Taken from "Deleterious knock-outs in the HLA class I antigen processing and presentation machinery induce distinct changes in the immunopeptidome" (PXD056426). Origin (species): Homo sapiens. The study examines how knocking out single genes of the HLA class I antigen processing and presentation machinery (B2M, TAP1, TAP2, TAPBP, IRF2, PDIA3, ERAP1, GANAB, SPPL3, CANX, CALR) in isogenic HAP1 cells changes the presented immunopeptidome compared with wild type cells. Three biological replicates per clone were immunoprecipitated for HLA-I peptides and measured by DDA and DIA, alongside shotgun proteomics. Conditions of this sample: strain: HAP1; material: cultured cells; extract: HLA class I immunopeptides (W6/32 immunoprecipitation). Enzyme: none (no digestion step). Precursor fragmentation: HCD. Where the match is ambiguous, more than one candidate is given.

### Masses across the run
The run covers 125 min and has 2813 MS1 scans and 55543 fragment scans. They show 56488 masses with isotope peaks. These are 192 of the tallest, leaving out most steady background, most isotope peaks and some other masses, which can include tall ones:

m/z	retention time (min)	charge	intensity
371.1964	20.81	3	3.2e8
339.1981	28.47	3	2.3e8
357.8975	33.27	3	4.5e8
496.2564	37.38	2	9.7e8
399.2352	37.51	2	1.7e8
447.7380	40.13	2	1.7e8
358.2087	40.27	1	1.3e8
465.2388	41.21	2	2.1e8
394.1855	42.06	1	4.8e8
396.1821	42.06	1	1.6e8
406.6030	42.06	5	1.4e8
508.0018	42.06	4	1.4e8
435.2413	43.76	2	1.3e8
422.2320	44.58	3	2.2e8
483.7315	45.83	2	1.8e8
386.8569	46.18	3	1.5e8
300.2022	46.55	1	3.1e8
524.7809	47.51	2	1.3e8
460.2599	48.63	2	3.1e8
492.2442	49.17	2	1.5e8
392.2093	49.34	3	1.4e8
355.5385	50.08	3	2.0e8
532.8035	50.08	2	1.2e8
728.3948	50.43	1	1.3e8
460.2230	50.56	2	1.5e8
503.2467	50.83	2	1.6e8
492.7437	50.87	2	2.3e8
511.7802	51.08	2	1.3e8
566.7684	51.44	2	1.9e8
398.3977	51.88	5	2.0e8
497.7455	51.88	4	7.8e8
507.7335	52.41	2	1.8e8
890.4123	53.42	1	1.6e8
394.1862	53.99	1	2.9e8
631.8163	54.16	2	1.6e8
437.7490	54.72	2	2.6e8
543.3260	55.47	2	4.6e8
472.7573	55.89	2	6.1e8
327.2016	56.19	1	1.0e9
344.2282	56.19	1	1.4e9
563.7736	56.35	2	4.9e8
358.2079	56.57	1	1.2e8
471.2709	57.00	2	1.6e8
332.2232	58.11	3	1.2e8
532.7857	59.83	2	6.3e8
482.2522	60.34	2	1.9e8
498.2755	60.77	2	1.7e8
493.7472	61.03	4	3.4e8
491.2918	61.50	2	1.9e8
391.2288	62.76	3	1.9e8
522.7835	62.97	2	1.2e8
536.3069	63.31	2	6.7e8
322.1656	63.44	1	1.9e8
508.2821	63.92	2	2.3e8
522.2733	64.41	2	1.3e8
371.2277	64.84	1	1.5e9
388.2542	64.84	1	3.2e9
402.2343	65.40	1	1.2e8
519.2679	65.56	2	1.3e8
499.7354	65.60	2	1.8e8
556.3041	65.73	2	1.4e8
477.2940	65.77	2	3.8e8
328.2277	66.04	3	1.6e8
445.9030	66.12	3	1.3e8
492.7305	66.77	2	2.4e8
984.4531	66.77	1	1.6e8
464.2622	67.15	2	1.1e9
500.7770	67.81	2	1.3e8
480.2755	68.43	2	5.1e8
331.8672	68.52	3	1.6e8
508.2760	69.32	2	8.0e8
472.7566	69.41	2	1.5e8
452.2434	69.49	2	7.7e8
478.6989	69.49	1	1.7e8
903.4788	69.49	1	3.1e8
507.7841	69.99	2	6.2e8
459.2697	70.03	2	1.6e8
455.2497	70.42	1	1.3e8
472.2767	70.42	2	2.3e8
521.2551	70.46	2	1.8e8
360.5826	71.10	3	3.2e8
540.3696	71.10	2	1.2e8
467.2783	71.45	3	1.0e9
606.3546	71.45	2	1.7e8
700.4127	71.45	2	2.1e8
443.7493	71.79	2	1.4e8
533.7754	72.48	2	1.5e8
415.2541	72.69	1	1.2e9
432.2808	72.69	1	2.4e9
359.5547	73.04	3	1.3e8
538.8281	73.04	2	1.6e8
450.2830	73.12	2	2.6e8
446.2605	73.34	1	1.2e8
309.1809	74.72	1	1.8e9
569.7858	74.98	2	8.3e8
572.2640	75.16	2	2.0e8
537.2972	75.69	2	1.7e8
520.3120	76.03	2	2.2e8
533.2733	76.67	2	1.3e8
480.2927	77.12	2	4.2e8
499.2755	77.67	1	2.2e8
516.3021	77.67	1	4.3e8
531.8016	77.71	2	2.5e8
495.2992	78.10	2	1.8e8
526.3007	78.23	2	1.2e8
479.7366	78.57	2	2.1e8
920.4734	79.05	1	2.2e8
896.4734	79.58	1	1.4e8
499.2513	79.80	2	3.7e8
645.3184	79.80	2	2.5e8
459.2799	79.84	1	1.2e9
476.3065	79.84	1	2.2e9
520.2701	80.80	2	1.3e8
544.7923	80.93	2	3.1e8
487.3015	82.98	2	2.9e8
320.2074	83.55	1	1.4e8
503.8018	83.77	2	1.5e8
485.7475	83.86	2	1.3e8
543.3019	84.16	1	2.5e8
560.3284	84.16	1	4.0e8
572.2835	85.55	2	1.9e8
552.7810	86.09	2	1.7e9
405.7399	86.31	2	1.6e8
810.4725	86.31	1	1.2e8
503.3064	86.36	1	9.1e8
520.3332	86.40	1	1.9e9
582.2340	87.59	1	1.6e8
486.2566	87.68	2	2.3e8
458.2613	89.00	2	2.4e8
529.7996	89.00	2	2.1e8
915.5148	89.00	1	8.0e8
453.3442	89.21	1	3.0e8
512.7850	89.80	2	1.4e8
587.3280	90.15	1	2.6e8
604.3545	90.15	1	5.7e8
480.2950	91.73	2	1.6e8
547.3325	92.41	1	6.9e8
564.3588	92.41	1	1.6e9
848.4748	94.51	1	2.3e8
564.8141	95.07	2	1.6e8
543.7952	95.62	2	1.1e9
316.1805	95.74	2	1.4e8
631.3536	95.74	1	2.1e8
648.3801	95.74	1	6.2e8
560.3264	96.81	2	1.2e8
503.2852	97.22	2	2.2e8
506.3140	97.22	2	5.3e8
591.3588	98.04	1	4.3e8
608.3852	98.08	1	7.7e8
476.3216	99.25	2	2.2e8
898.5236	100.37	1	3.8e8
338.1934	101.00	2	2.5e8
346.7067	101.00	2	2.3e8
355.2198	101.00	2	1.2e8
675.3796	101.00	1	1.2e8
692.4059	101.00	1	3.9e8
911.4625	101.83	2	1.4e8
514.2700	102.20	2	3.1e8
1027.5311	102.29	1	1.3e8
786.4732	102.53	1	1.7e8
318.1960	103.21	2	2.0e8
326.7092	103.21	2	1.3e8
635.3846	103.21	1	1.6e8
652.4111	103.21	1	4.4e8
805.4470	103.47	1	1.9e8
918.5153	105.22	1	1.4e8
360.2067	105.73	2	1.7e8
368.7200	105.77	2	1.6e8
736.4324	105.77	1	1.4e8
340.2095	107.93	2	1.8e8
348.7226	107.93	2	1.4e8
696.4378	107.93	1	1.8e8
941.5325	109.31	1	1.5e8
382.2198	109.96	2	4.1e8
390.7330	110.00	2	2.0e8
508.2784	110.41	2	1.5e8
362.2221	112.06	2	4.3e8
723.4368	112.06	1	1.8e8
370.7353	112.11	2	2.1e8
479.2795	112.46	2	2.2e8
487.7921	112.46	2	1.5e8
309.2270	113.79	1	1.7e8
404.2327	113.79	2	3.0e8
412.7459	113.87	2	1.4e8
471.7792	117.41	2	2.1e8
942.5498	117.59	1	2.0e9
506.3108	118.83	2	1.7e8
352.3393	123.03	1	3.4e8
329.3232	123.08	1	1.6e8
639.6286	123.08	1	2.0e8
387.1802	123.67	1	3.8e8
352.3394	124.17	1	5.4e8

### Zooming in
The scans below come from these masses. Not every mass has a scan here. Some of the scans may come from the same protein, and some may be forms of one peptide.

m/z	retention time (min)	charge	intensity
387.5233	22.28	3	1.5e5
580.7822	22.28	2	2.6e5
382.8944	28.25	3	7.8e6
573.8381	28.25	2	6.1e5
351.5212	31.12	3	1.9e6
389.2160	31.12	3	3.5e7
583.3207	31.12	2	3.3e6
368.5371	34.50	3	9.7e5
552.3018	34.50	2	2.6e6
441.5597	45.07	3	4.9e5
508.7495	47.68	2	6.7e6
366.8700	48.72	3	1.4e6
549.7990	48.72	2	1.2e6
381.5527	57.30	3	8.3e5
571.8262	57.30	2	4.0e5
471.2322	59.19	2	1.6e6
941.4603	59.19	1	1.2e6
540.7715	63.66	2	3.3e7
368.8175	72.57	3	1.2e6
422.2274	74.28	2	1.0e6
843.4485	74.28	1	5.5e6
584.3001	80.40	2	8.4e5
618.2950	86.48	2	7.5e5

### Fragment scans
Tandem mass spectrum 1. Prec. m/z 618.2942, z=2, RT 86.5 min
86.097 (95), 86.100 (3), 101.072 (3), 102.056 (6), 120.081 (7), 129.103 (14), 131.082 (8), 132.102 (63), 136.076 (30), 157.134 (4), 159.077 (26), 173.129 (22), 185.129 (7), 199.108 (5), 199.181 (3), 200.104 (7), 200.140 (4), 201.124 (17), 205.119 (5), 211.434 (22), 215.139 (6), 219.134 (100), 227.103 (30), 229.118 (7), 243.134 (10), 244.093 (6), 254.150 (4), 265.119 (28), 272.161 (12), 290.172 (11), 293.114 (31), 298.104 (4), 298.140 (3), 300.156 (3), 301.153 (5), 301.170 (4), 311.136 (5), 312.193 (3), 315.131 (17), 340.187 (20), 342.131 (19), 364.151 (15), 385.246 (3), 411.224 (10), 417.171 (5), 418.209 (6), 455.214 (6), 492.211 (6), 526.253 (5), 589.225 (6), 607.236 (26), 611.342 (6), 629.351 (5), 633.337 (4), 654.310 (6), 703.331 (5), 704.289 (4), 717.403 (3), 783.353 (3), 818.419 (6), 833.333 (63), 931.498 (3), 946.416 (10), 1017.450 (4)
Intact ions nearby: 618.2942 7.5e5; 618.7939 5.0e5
Candidate: YEAQDPEIASL [secure, 99%]
Assigned peaks: 132.10 [y1 +L], 219.13 [y2 +S], 290.17 [y3 +A], 629.35 [y6 +PEI], 293.11 [b2 +YE], 364.15 [b3 +A], 492.21 [b4 +Q], 607.24 [b5 +D], 704.29 [b6 +P], 833.33 [b7 +E], 946.42 [b8 +I], 1017.45 [b9 +A], 201.12 [y2-H2O], 272.16 [y3-H2O], 385.25 [y4-H2O], 611.34 [y6-H2O], 589.23 [b5-H2O], 265.12 [a2], 131.08 [internal AS-CO], 157.13 [internal IA-CO], 159.08 [internal AS], 185.13 [internal IA], 199.11 [internal PE-CO], 200.10 [internal AQ], 215.14 [internal EI-CO], 227.10 [internal PE], 243.13 [internal EI], 244.09 [internal QD], 315.13 [internal AQD], 340.19 [internal PEI], 342.13 [internal DPE], 411.22 [internal PEIA], 455.21 [internal DPEI], 86.10 [Imm-L/I], 101.07 [Imm-Q], 102.06 [Imm-E], 136.08 [Imm-Y]

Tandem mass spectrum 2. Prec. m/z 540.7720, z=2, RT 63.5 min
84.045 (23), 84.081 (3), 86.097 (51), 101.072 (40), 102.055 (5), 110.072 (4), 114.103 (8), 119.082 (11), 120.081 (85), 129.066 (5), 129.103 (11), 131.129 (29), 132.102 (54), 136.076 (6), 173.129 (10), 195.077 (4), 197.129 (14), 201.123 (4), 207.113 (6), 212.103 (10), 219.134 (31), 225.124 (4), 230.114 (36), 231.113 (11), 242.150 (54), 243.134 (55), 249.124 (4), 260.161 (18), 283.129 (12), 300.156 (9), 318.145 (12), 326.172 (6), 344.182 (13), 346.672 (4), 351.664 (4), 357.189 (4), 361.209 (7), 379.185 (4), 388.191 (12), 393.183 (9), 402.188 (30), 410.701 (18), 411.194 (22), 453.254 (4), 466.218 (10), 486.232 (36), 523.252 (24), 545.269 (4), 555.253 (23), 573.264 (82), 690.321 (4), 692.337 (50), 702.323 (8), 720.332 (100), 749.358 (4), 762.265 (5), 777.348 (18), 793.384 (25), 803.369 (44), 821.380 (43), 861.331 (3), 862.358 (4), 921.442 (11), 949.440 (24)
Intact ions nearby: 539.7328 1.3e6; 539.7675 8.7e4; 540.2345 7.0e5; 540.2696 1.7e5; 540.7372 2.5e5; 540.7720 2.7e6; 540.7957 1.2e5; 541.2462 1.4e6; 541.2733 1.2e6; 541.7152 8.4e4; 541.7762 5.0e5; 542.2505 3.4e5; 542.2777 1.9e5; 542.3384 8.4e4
Candidate: REAESFTQL [secure, 99%]
Assigned peaks: 132.10 [y1 +L], 260.16 [y2 +Q], 361.21 [y3 +T], 357.19 [b3 +REA], 486.23 [b4 +E], 573.26 [b5 +S], 720.33 [b6 +F], 821.38 [b7 +T], 411.19 [b7^2], 949.44 [b8 +Q], 242.15 [y2-H2O], 243.13 [y2-NH3], 344.18 [y3-NH3], 555.25 [b5-H2O], 702.32 [b6-H2O], 351.66 [b6-H2O^2], 803.37 [b7-H2O], 402.19 [b7-H2O^2], 466.22 [b8-H2O^2], 545.27 [a5], 692.34 [a6], 793.38 [a7], 921.44 [a8], 212.10 [internal TQ-H2O], 230.11 [internal TQ], 231.11 [internal FT-H2O], 249.12 [internal FT], 84.05 [Imm-E-H2O], 86.10 [Imm-L/I], 101.07 [Imm-Q], 102.06 [Imm-E], 120.08 [Imm-F]

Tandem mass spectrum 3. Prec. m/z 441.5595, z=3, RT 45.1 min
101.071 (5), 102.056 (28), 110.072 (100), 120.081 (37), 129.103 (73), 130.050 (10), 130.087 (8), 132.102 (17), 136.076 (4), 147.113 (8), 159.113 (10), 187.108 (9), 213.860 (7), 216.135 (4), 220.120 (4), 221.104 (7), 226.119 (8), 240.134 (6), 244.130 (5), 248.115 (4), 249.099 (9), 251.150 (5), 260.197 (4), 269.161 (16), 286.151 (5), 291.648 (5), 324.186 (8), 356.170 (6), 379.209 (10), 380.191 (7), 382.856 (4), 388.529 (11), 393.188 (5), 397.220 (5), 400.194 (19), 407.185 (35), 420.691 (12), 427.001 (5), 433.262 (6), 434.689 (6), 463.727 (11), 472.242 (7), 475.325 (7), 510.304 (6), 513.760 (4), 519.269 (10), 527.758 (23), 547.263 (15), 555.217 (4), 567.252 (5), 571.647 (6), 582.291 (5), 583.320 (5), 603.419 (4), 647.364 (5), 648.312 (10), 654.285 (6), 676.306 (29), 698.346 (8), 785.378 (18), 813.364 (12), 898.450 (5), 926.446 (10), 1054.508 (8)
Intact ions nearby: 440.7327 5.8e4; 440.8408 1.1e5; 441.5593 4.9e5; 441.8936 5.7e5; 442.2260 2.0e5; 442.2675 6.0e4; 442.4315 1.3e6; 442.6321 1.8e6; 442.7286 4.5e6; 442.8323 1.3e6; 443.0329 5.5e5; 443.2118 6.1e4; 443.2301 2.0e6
Candidate: RENFEHIQHI [secure, 99%]
Assigned peaks: 132.10 [y1 +I], 269.16 [y2 +H], 397.22 [y3 +Q], 510.30 [y4 +I], 647.36 [y5 +H], 324.19 [y5^2], 286.15 [b2 +RE], 400.19 [b3 +N], 547.26 [b4 +F], 676.31 [b5 +E], 813.36 [b6 +H], 407.19 [b6^2], 926.45 [b7 +I], 463.73 [b7^2], 1054.51 [b8 +Q], 527.76 [b8^2], 251.15 [y2-H2O], 379.21 [y3-H2O], 380.19 [y3-NH3], 519.27 [a4], 648.31 [a5], 898.45 [a7], 101.07 [Imm-Q], 102.06 [Imm-E], 110.07 [Imm-H], 120.08 [Imm-F]

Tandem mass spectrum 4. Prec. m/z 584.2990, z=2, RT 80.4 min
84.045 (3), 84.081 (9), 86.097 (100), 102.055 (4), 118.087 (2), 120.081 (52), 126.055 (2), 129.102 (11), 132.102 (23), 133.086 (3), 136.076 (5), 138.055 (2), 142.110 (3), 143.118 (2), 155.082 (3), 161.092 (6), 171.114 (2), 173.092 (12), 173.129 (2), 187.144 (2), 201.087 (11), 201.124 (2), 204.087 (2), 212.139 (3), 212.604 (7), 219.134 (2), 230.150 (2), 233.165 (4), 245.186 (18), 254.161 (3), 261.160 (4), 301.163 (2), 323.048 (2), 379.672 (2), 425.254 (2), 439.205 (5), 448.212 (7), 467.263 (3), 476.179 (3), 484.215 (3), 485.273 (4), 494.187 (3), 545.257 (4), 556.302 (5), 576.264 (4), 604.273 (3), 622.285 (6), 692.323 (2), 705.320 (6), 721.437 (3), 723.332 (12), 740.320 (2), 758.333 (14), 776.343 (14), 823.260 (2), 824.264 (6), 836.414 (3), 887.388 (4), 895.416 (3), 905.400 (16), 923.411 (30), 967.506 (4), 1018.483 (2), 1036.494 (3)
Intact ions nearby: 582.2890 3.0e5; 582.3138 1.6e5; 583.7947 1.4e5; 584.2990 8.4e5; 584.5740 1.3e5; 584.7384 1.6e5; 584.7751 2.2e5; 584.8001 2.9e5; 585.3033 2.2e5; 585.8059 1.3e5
Candidate: AETKDSGSFLL [secure, 98%]
Assigned peaks: 132.10 [y1 +L], 245.19 [y2 +L], 967.51 [y9], 201.09 [b2 +AE], 545.26 [b5 +TKD], 776.34 [b8 +SGS], 923.41 [b9 +F], 1036.49 [b10 +L], 758.33 [b8-H2O], 379.67 [b8-H2O^2], 905.40 [b9-H2O], 1018.48 [b10-H2O], 173.09 [a2], 895.42 [a9], 212.14 [internal TK-H2O], 230.15 [internal TK], 233.17 [internal FL-CO], 261.16 [internal FL], 84.05 [Imm-E-H2O], 84.08 [Imm-K-NH3], 86.10 [Imm-L/I], 102.06 [Imm-E], 120.08 [Imm-F]

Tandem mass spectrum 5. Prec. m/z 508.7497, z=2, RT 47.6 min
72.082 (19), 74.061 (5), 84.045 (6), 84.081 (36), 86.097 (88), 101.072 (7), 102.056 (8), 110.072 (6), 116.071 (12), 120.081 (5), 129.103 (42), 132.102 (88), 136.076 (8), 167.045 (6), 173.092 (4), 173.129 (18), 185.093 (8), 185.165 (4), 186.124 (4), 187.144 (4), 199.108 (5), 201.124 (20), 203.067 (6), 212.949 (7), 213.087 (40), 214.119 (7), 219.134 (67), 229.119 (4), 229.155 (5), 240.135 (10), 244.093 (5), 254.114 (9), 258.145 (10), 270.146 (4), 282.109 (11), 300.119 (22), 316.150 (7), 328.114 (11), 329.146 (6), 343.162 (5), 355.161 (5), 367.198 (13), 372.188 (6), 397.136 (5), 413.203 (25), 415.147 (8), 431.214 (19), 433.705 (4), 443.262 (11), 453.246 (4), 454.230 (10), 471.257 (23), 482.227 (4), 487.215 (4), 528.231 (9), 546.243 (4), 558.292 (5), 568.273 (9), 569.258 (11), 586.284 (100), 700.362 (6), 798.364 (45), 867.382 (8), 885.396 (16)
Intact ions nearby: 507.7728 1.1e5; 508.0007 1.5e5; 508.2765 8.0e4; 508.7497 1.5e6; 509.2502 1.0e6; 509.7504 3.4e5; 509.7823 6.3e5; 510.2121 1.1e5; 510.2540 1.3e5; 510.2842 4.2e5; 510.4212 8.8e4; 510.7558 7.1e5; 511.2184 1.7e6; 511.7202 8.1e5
Candidate: KENVDPDSL [secure, 99%]
Assigned peaks: 132.10 [y1 +L], 219.13 [y2 +S], 431.21 [y4 +PD], 546.24 [y5 +D], 258.15 [b2 +KE], 372.19 [b3 +N], 471.26 [b4 +V], 586.28 [b5 +D], 798.36 [b7 +PD], 885.40 [b8 +S], 201.12 [y2-H2O], 316.15 [y3-H2O], 413.20 [y4-H2O], 528.23 [y5-H2O], 240.14 [b2-H2O], 355.16 [b3-NH3], 453.25 [b4-H2O], 454.23 [b4-NH3], 568.27 [b5-H2O], 569.26 [b5-NH3], 867.38 [b8-H2O], 443.26 [a4], 558.29 [a5], 185.09 [internal DP-CO], 186.12 [internal NV-CO], 203.07 [internal DS], 213.09 [internal DP], 214.12 [internal NV], 244.09 [internal EN], 282.11 [internal PDS-H2O], 300.12 [internal PDS], 328.11 [internal DPD], 329.15 [internal NVD], 343.16 [internal ENV], 415.15 [internal DPDS], 72.08 [Imm-V], 84.05 [Imm-E-H2O], 84.08 [Imm-K-NH3], 86.10 [Imm-L/I], 102.06 [Imm-E]

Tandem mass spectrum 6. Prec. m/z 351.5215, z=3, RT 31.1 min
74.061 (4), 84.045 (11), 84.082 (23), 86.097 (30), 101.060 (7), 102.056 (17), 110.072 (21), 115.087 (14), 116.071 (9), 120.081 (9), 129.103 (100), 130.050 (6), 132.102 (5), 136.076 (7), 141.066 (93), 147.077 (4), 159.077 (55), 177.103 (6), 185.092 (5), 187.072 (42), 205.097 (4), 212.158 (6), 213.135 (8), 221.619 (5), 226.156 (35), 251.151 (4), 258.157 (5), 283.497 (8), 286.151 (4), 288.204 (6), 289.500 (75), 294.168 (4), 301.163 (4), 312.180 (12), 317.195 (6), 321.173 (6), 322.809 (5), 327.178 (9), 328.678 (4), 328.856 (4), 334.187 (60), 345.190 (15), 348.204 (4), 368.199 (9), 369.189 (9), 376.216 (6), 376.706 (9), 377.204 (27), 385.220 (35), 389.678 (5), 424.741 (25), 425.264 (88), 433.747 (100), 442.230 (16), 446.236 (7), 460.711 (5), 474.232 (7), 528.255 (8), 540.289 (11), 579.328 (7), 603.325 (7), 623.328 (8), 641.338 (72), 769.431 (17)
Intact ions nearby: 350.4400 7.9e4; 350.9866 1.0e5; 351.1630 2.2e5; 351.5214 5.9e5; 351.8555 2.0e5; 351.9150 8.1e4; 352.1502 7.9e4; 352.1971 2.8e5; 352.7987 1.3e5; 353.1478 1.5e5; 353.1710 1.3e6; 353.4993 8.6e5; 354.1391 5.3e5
Candidate: ADPKTDHRL [secure, 99%]
Assigned peaks: 132.10 [y1 +L], 288.20 [y2 +R], 425.26 [y3 +H], 213.14 [y3^2], 540.29 [y4 +D], 641.34 [y5 +T], 321.17 [y5^2], 769.43 [y6 +K], 385.22 [y6^2], 433.75 [y7^2 +P], 289.50 [y7^3], 187.07 [b2 +AD], 623.33 [y5-H2O], 376.22 [y6-H2O^2], 376.71 [y6-NH3^2], 424.74 [y7-H2O^2], 159.08 [a2], 226.16 [internal PK], 294.17 [internal HR], 442.23 [internal DPKT], 74.06 [Imm-T], 84.08 [Imm-K-NH3], 86.10 [Imm-L/I], 110.07 [Imm-H]

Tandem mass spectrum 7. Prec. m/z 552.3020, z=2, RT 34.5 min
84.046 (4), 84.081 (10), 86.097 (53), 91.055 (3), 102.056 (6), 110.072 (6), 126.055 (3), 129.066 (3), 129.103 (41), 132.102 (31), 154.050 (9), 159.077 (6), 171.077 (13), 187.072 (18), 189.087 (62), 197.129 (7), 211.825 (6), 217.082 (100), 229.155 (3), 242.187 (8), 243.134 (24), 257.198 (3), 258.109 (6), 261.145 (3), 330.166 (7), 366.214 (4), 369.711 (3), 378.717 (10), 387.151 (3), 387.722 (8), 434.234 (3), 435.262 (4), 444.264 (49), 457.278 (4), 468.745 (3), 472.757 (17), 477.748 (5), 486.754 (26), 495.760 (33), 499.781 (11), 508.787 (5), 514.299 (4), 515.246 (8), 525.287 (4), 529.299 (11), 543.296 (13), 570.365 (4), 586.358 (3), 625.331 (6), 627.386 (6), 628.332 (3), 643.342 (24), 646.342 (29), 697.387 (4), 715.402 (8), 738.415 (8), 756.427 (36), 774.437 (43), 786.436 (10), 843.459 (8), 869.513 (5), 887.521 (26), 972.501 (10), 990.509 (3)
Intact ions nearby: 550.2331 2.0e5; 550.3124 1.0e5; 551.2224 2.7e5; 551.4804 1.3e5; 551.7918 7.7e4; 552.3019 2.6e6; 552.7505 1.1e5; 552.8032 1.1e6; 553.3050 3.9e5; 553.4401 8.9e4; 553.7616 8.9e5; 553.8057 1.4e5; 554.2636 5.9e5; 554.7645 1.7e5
Candidate: SEIKKEAGEL [secure, 99%]
Assigned peaks: 132.10 [y1 +L], 261.15 [y2 +E], 646.34 [y6], 774.44 [y7 +K], 387.72 [y7^2], 887.52 [y8 +I], 444.26 [y8^2], 508.79 [y9^2 +E], 217.08 [b2 +SE], 330.17 [b3 +I], 586.36 [b5 +KK], 715.40 [b6 +E], 786.44 [b7 +A], 843.46 [b8 +G], 972.50 [b9 +E], 486.75 [b9^2], 243.13 [y2-H2O], 628.33 [y6-H2O], 756.43 [y7-H2O], 378.72 [y7-H2O^2], 869.51 [y8-H2O], 435.26 [y8-H2O^2], 499.78 [y9-H2O^2], 697.39 [b6-H2O], 477.75 [b9-H2O^2], 189.09 [a2], 543.30 [precursor-H2O^2], 129.07 [internal AG], 159.08 [internal GE-CO], 187.07 [internal GE], 242.19 [internal IK], 257.20 [internal KK], 258.11 [internal EAG], 387.15 [internal EAGE], 457.28 [internal KKEA], 84.05 [Imm-E-H2O], 84.08 [Imm-K-NH3], 86.10 [Imm-L/I], 102.06 [Imm-E]

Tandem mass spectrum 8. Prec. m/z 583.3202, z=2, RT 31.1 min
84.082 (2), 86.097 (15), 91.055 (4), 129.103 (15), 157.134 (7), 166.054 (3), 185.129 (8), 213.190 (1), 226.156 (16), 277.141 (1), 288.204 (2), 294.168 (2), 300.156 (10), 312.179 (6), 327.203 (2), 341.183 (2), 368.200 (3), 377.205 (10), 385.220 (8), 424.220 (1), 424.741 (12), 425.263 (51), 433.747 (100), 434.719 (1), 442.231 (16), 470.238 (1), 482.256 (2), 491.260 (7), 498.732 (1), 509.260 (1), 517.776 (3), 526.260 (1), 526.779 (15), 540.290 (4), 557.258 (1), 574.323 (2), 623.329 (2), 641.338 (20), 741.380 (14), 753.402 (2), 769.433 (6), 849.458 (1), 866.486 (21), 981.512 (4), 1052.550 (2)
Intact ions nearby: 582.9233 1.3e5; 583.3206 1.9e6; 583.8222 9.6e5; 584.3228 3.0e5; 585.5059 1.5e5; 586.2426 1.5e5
Relative to scan 6, this peptide measures about 113.08 Da heavier. The peaks in common include that scan's y2, y3, y4, y5, y6, y6^2 and y7^2. Shifted by that mass: scan 6's b2 to 300.16 (b3 here).
Candidate: IADPKTDHRL [secure, 99%]
Assigned peaks: 288.20 [y2 +RL], 425.26 [y3 +H], 540.29 [y4 +D], 641.34 [y5 +T], 769.43 [y6 +K], 385.22 [y6^2], 866.49 [y7 +P], 433.75 [y7^2], 981.51 [y8 +D], 491.26 [y8^2], 1052.55 [y9 +A], 526.78 [y9^2], 185.13 [b2 +IA], 300.16 [b3 +D], 741.38 [b7], 517.78 [b9^2 +HR], 623.33 [y5-H2O], 849.46 [y7-NH3], 424.74 [y7-H2O^2], 482.26 [y8-H2O^2], 509.26 [b9-NH3^2], 157.13 [a2], 226.16 [internal PK], 294.17 [internal HR], 327.20 [internal PKT], 341.18 [internal DPK], 442.23 [internal DPKT], 84.08 [Imm-K-NH3], 86.10 [Imm-L/I]

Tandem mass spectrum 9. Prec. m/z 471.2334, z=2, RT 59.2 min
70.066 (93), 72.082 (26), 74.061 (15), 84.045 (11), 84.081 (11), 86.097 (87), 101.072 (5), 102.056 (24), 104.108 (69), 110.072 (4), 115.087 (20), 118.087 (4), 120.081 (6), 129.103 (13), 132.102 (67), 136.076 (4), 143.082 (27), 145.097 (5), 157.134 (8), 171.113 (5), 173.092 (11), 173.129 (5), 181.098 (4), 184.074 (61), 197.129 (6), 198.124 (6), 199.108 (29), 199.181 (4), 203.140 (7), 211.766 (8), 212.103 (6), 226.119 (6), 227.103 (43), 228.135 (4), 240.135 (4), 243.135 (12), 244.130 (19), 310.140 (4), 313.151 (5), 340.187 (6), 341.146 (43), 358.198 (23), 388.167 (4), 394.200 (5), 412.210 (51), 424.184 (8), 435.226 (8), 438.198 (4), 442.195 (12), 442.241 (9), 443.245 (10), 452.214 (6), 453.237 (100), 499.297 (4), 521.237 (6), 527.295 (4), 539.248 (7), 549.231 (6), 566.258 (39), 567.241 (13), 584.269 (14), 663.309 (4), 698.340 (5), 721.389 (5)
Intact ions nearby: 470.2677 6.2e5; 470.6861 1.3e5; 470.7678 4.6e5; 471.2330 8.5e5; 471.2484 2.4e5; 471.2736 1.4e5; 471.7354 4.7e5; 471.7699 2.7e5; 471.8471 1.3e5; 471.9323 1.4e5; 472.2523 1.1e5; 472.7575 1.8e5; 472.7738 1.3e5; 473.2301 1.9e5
Candidate: AATPENPEI [probable, 85%]; alternatively another sequence or form [outside chance, 15%]
Assigned peaks: 132.10 [y1 +I], 358.20 [y3 +PE], 698.34 [y6 +PEN], 143.08 [b2 +AA], 244.13 [b3 +T], 584.27 [b6 +PEN], 243.14 [y2-H2O], 340.19 [y3-H2O], 226.12 [b3-H2O], 452.21 [b5-H2O], 566.26 [b6-H2O], 567.24 [b6-NH3], 663.31 [b7-H2O], 115.09 [a2], 341.15 [internal PEN], 438.20 [internal PENP], 442.20 [internal TPEN], 70.07 [Imm-P], 74.06 [Imm-T], 84.05 [Imm-E-H2O], 86.10 [Imm-L/I], 102.06 [Imm-E]

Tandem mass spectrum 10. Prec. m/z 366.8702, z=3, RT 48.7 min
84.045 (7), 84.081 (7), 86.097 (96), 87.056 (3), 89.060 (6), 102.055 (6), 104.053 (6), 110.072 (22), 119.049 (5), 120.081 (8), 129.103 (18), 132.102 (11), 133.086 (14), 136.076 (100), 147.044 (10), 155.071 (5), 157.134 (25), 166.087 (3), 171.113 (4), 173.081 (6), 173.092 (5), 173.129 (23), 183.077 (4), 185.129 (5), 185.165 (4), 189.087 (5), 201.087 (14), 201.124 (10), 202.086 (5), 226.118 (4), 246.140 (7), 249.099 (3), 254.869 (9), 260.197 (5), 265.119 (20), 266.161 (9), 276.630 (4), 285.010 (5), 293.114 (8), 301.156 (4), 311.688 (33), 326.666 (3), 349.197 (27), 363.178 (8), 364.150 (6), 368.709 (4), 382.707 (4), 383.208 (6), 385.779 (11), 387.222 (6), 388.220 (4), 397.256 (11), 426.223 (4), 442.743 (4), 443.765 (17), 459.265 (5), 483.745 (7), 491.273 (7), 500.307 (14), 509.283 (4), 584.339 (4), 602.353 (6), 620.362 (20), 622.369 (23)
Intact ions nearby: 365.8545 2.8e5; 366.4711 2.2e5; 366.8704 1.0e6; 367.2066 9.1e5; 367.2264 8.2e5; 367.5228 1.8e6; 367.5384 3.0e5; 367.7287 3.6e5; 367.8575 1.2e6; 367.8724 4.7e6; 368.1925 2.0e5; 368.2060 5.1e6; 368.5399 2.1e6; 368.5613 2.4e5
Candidate: YEALPQHKL [secure, 99%]
Assigned peaks: 132.10 [y1 +L], 260.20 [y2 +K], 397.26 [y3 +H], 622.37 [y5 +PQ], 311.69 [y5^2], 293.11 [b2 +YE], 364.15 [b3 +A], 459.27 [y8-H2O^2], 265.12 [a2], 157.13 [internal AL-CO], 173.09 [internal EA-CO], 183.08 [internal EA-H2O], 185.13 [internal AL], 201.09 [internal EA], 226.12 [internal PQ], 266.16 [internal HK], 363.18 [internal PQH], 491.27 [internal PQHK], 84.05 [Imm-E-H2O], 84.08 [Imm-K-NH3], 86.10 [Imm-L/I], 102.06 [Imm-E], 110.07 [Imm-H], 136.08 [Imm-Y]

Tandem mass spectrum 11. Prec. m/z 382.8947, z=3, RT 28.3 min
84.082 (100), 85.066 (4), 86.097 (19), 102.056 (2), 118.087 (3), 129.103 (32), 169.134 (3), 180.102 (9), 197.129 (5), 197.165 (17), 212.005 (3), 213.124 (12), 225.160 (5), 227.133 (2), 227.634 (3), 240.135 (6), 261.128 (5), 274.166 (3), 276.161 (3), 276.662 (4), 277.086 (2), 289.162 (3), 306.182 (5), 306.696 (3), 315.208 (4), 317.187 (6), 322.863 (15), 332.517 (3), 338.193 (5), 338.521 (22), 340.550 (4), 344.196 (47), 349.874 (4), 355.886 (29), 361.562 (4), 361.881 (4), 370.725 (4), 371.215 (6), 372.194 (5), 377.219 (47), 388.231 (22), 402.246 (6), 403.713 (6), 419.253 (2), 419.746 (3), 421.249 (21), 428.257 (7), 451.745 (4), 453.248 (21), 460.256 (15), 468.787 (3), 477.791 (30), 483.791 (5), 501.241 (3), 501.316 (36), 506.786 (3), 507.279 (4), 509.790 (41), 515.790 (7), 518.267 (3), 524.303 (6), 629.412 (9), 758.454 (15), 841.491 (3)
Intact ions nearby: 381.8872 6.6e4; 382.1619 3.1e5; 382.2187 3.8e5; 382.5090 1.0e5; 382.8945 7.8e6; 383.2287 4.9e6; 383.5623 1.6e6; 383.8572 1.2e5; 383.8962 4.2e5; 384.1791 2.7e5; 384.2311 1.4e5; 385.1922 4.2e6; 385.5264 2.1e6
Candidate: KIM(+15.99)EKIRNV [secure, 99%]
Assigned peaks: 118.09 [y1 +V], 388.23 [y3 +RN], 501.32 [y4 +I], 629.41 [y5 +K], 315.21 [y5^2], 758.45 [y6 +E], 453.25 [y7^2 +M(+15.99)], 509.79 [y8^2 +I], 518.27 [b4], 306.70 [y5-NH3^2], 370.73 [y6-H2O^2], 841.49 [y7-CH4SO], 421.25 [y7-CH4SO^2], 477.79 [y8-CH4SO^2], 225.16 [b2-NH3], 371.22 [b3-H2O], 372.19 [b3-NH3], 501.24 [b4-NH3], 506.79 [b8-NH3^2], 361.56 [precursor-CH4SO^3], 377.22 [precursor-NH3^3], 84.08 [Imm-K-NH3], 86.10 [Imm-L/I], 102.06 [Imm-E]

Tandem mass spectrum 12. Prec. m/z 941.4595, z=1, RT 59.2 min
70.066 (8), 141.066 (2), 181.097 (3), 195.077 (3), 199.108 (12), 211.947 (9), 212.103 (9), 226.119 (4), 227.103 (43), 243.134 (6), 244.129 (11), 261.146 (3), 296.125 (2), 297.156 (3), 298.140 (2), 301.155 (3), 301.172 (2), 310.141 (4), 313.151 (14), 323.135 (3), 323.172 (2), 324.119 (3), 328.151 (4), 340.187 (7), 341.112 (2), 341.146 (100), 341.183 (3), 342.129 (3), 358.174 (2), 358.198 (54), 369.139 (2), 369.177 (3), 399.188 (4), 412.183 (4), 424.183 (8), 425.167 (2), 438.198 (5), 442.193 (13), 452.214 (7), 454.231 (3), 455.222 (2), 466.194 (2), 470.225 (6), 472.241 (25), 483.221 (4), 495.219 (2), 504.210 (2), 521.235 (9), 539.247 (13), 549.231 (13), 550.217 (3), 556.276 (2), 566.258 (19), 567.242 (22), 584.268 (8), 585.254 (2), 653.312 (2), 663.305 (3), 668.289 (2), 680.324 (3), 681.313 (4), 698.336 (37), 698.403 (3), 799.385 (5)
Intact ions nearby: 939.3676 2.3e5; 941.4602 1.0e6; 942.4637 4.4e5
The same neutral mass as scan 9, in a different charge state and at about the same time. The peaks in common include that scan's b3, b6, y3 and y6.
Candidate: AATPENPEI [secure, 99%]
Assigned peaks: 261.15 [y2 +EI], 358.20 [y3 +P], 472.24 [y4 +N], 698.34 [y6 +PE], 799.39 [y7 +T], 244.13 [b3 +AAT], 341.18 [b4 +P], 470.23 [b5 +E], 584.27 [b6 +N], 243.13 [y2-H2O], 340.19 [y3-H2O], 454.23 [y4-H2O], 680.32 [y6-H2O], 323.17 [b4-H2O], 452.21 [b5-H2O], 566.26 [b6-H2O], 567.24 [b6-NH3], 663.31 [b7-H2O], 556.28 [a6], 310.14 [internal TPE-H2O], 323.14 [internal PEN-H2O], 328.15 [internal TPE], 341.15 [internal PEN], 399.19 [internal ATPE], 438.20 [internal PENP], 442.19 [internal TPEN], 70.07 [Imm-P]

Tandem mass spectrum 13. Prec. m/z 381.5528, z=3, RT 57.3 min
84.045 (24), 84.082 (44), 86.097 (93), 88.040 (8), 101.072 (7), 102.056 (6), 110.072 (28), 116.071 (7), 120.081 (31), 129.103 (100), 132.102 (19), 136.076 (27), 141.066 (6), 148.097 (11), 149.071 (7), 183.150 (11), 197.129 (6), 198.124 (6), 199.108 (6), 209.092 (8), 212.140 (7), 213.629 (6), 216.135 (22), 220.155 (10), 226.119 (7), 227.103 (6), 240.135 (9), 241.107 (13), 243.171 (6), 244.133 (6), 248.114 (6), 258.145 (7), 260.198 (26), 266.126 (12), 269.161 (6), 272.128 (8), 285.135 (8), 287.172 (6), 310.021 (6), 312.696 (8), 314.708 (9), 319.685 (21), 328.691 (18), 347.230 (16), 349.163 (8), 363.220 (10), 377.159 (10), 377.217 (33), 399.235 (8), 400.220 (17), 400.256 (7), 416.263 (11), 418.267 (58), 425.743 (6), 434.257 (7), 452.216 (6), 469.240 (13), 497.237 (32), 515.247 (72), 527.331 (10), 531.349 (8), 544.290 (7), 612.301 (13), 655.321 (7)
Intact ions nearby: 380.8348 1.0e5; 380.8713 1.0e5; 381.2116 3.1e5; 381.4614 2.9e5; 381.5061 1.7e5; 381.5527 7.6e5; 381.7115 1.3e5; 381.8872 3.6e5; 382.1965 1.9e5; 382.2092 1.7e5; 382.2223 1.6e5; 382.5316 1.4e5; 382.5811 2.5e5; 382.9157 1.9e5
Candidate: KEAADPLASKL [secure, 99%]
Assigned peaks: 132.10 [y1 +L], 260.20 [y2 +K], 347.23 [y3 +S], 418.27 [y4 +A], 531.35 [y5 +L], 314.71 [y6^2 +P], 258.15 [b2 +KE], 400.22 [b4 +AA], 515.25 [b5 +D], 612.30 [b6 +P], 243.17 [y2-NH3], 400.26 [y4-H2O], 240.14 [b2-H2O], 497.24 [b5-H2O], 269.16 [internal ASK-H2O], 287.17 [internal ASK], 84.05 [Imm-E-H2O], 84.08 [Imm-K-NH3], 86.10 [Imm-L/I], 88.04 [Imm-D], 102.06 [Imm-E]

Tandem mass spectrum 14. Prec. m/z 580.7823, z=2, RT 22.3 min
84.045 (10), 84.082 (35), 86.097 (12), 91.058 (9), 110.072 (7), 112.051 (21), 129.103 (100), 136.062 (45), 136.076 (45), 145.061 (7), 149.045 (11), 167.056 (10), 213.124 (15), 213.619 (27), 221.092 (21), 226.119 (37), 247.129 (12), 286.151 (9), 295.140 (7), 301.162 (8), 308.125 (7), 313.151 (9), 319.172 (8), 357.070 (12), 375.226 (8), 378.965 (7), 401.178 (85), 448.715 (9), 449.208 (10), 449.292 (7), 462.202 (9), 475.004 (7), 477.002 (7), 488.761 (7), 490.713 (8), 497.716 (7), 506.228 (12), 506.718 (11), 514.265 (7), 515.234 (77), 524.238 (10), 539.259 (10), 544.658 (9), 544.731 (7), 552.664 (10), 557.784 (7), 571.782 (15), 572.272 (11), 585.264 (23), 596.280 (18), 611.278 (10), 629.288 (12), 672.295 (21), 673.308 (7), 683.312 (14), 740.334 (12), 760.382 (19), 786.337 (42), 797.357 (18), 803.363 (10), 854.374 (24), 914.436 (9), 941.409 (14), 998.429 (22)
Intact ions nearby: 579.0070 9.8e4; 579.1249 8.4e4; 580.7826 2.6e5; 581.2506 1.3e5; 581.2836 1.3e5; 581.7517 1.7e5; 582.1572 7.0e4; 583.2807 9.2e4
Candidate: REDPSSNKDL [secure, 99%]
Assigned peaks: 247.13 [y2 +DL], 375.23 [y3 +K], 760.38 [y7], 286.15 [b2 +RE], 401.18 [b3 +D], 585.26 [b5 +PS], 672.30 [b6 +S], 786.34 [b7 +N], 914.44 [b8 +K], 515.23 [b9^2 +D], 448.72 [b8-H2O^2], 449.21 [b8-NH3^2], 506.23 [b9-H2O^2], 506.72 [b9-NH3^2], 571.78 [precursor-H2O^2], 572.27 [precursor-NH3^2], 514.27 [internal PSSNK], 629.29 [internal PSSNKD], 84.05 [Imm-E-H2O], 84.08 [Imm-K-NH3], 86.10 [Imm-L/I]

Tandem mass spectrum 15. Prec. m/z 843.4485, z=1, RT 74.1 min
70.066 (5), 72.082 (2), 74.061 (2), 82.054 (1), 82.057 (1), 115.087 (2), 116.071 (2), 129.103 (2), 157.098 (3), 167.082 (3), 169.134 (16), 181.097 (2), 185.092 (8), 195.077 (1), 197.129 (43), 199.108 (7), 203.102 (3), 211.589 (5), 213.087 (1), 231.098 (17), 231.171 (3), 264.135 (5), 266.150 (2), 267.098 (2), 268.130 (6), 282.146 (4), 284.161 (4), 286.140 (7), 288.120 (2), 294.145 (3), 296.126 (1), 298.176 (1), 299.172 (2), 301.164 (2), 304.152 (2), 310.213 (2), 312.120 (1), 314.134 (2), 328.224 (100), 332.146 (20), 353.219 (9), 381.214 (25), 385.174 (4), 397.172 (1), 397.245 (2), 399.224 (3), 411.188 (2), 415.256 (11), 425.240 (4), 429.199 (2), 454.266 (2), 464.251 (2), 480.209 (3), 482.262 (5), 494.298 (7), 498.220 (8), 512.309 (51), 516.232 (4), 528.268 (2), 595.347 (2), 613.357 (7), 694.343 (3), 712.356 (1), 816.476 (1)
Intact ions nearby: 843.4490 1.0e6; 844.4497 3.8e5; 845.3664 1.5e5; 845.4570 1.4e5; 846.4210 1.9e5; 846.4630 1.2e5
Candidate: TETPSPVL [secure, 99%]
Assigned peaks: 231.17 [y2 +VL], 328.22 [y3 +P], 415.26 [y4 +S], 512.31 [y5 +P], 613.36 [y6 +T], 231.10 [b2 +TE], 332.15 [b3 +T], 429.20 [b4 +P], 516.23 [b5 +S], 712.36 [b7 +PV], 310.21 [y3-H2O], 397.25 [y4-H2O], 494.30 [y5-H2O], 595.35 [y6-H2O], 411.19 [b4-H2O], 498.22 [b5-H2O], 694.34 [b7-H2O], 74.06 [a1], 203.10 [a2], 304.15 [a3], 157.10 [internal PS-CO], 167.08 [internal PS-H2O], 169.13 [internal PV-CO], 181.10 [internal TP-H2O], 185.09 [internal PS], 197.13 [internal PV], 199.11 [internal TP], 264.14 [internal PSP-H2O], 266.15 [internal SPV-H2O], 268.13 [internal TPS-H2O], 282.15 [internal PSP], 284.16 [internal SPV], 286.14 [internal TPS], 381.21 [internal PSPV], 70.07 [Imm-P], 72.08 [Imm-V]

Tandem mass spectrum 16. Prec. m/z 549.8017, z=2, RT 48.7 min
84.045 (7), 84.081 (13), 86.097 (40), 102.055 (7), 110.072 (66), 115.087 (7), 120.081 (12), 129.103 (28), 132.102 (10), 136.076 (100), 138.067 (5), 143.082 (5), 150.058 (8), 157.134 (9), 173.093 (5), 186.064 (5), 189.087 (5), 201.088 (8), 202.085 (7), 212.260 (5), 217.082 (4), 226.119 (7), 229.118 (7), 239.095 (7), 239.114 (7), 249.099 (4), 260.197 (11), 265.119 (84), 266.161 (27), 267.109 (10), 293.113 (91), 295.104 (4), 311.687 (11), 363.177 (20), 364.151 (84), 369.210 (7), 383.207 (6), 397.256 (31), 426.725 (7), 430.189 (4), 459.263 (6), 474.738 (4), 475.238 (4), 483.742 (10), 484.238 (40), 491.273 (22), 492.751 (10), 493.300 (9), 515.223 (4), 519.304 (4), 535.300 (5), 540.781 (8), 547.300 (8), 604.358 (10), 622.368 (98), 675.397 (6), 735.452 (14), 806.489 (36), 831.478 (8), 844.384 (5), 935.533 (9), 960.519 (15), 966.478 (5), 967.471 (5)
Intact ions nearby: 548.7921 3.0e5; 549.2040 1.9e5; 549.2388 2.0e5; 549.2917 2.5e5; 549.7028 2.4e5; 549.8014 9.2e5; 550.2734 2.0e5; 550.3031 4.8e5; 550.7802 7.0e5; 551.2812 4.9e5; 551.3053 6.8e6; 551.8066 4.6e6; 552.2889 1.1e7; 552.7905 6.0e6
Same neutral mass as scan 10, in a different charge state and at about the same time. The peaks in common include scan 10's b2, b3, y1, y2, y3, y5 and y5^2.
Candidate: YEALPQHKL [secure, 99%]
Assigned peaks: 132.10 [y1 +L], 260.20 [y2 +K], 397.26 [y3 +H], 622.37 [y5 +PQ], 311.69 [y5^2], 735.45 [y6 +L], 806.49 [y7 +A], 935.53 [y8 +E], 293.11 [b2 +YE], 364.15 [b3 +A], 459.26 [y8-H2O^2], 265.12 [a2], 173.09 [internal EA-CO], 201.09 [internal EA], 226.12 [internal PQ], 266.16 [internal HK], 363.18 [internal PQH], 491.27 [internal PQHK], 84.05 [Imm-E-H2O], 84.08 [Imm-K-NH3], 86.10 [Imm-L/I], 102.06 [Imm-E], 110.07 [Imm-H], 136.08 [Imm-Y]

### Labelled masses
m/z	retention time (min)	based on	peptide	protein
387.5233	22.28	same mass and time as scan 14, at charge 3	REDPSSNKDL	DENND5A
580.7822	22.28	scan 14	REDPSSNKDL	DENND5A
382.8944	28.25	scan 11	KIM(+15.99)EKIRNV	SLFN11 (or a close relative)
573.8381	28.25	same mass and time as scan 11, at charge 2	KIM(+15.99)EKIRNV	SLFN11 (or a close relative)
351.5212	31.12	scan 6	ADPKTDHRL	RTRAF
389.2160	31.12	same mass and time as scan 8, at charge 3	IADPKTDHRL	RTRAF
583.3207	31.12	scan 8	IADPKTDHRL	RTRAF
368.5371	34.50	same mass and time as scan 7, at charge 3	SEIKKEAGEL	COPB1
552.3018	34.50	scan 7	SEIKKEAGEL	COPB1
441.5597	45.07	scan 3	RENFEHIQHI	SLFN11
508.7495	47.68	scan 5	KENVDPDSL	SLFN11
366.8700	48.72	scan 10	YEALPQHKL	DNMT1
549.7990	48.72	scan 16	YEALPQHKL	DNMT1
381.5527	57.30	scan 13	KEAADPLASKL	COPB1
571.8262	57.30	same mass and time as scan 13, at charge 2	KEAADPLASKL	COPB1
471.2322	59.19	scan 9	AATPENPEI	MYCBP
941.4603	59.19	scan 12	AATPENPEI	MYCBP
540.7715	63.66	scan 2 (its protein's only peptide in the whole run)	REAESFTQL	NEPRO (rests on one peptide)
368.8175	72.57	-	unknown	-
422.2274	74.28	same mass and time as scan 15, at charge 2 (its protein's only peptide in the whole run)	TETPSPVL	CDC42EP3 (rests on one peptide)
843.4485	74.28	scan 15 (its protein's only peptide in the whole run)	TETPSPVL	CDC42EP3 (rests on one peptide)
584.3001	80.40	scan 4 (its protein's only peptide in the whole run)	AETKDSGSFLL	DIPK2A (rests on one peptide)
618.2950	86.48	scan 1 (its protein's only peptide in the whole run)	YEAQDPEIASL	C12orf57 (rests on one peptide)

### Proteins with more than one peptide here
- Scans 3, 5 and 11: 3 peptides of Schlafen family member 11 (SLFN11, Q7Z7L1). These scans cover residues 262-270, 611-619 and 656-665 of its 901 residues. 1 of the peptides could also come from a close relative.
- Scans 6 and 8: 2 peptides of RNA transcription, translation and transport factor protein (RTRAF, Q9Y224). These scans cover residues 230-239 of its 244 residues.
- Scans 7 and 13: 2 peptides of Coatomer subunit beta (COPB1, P53618). These scans cover residues 491-500 and 703-713 of its 953 residues.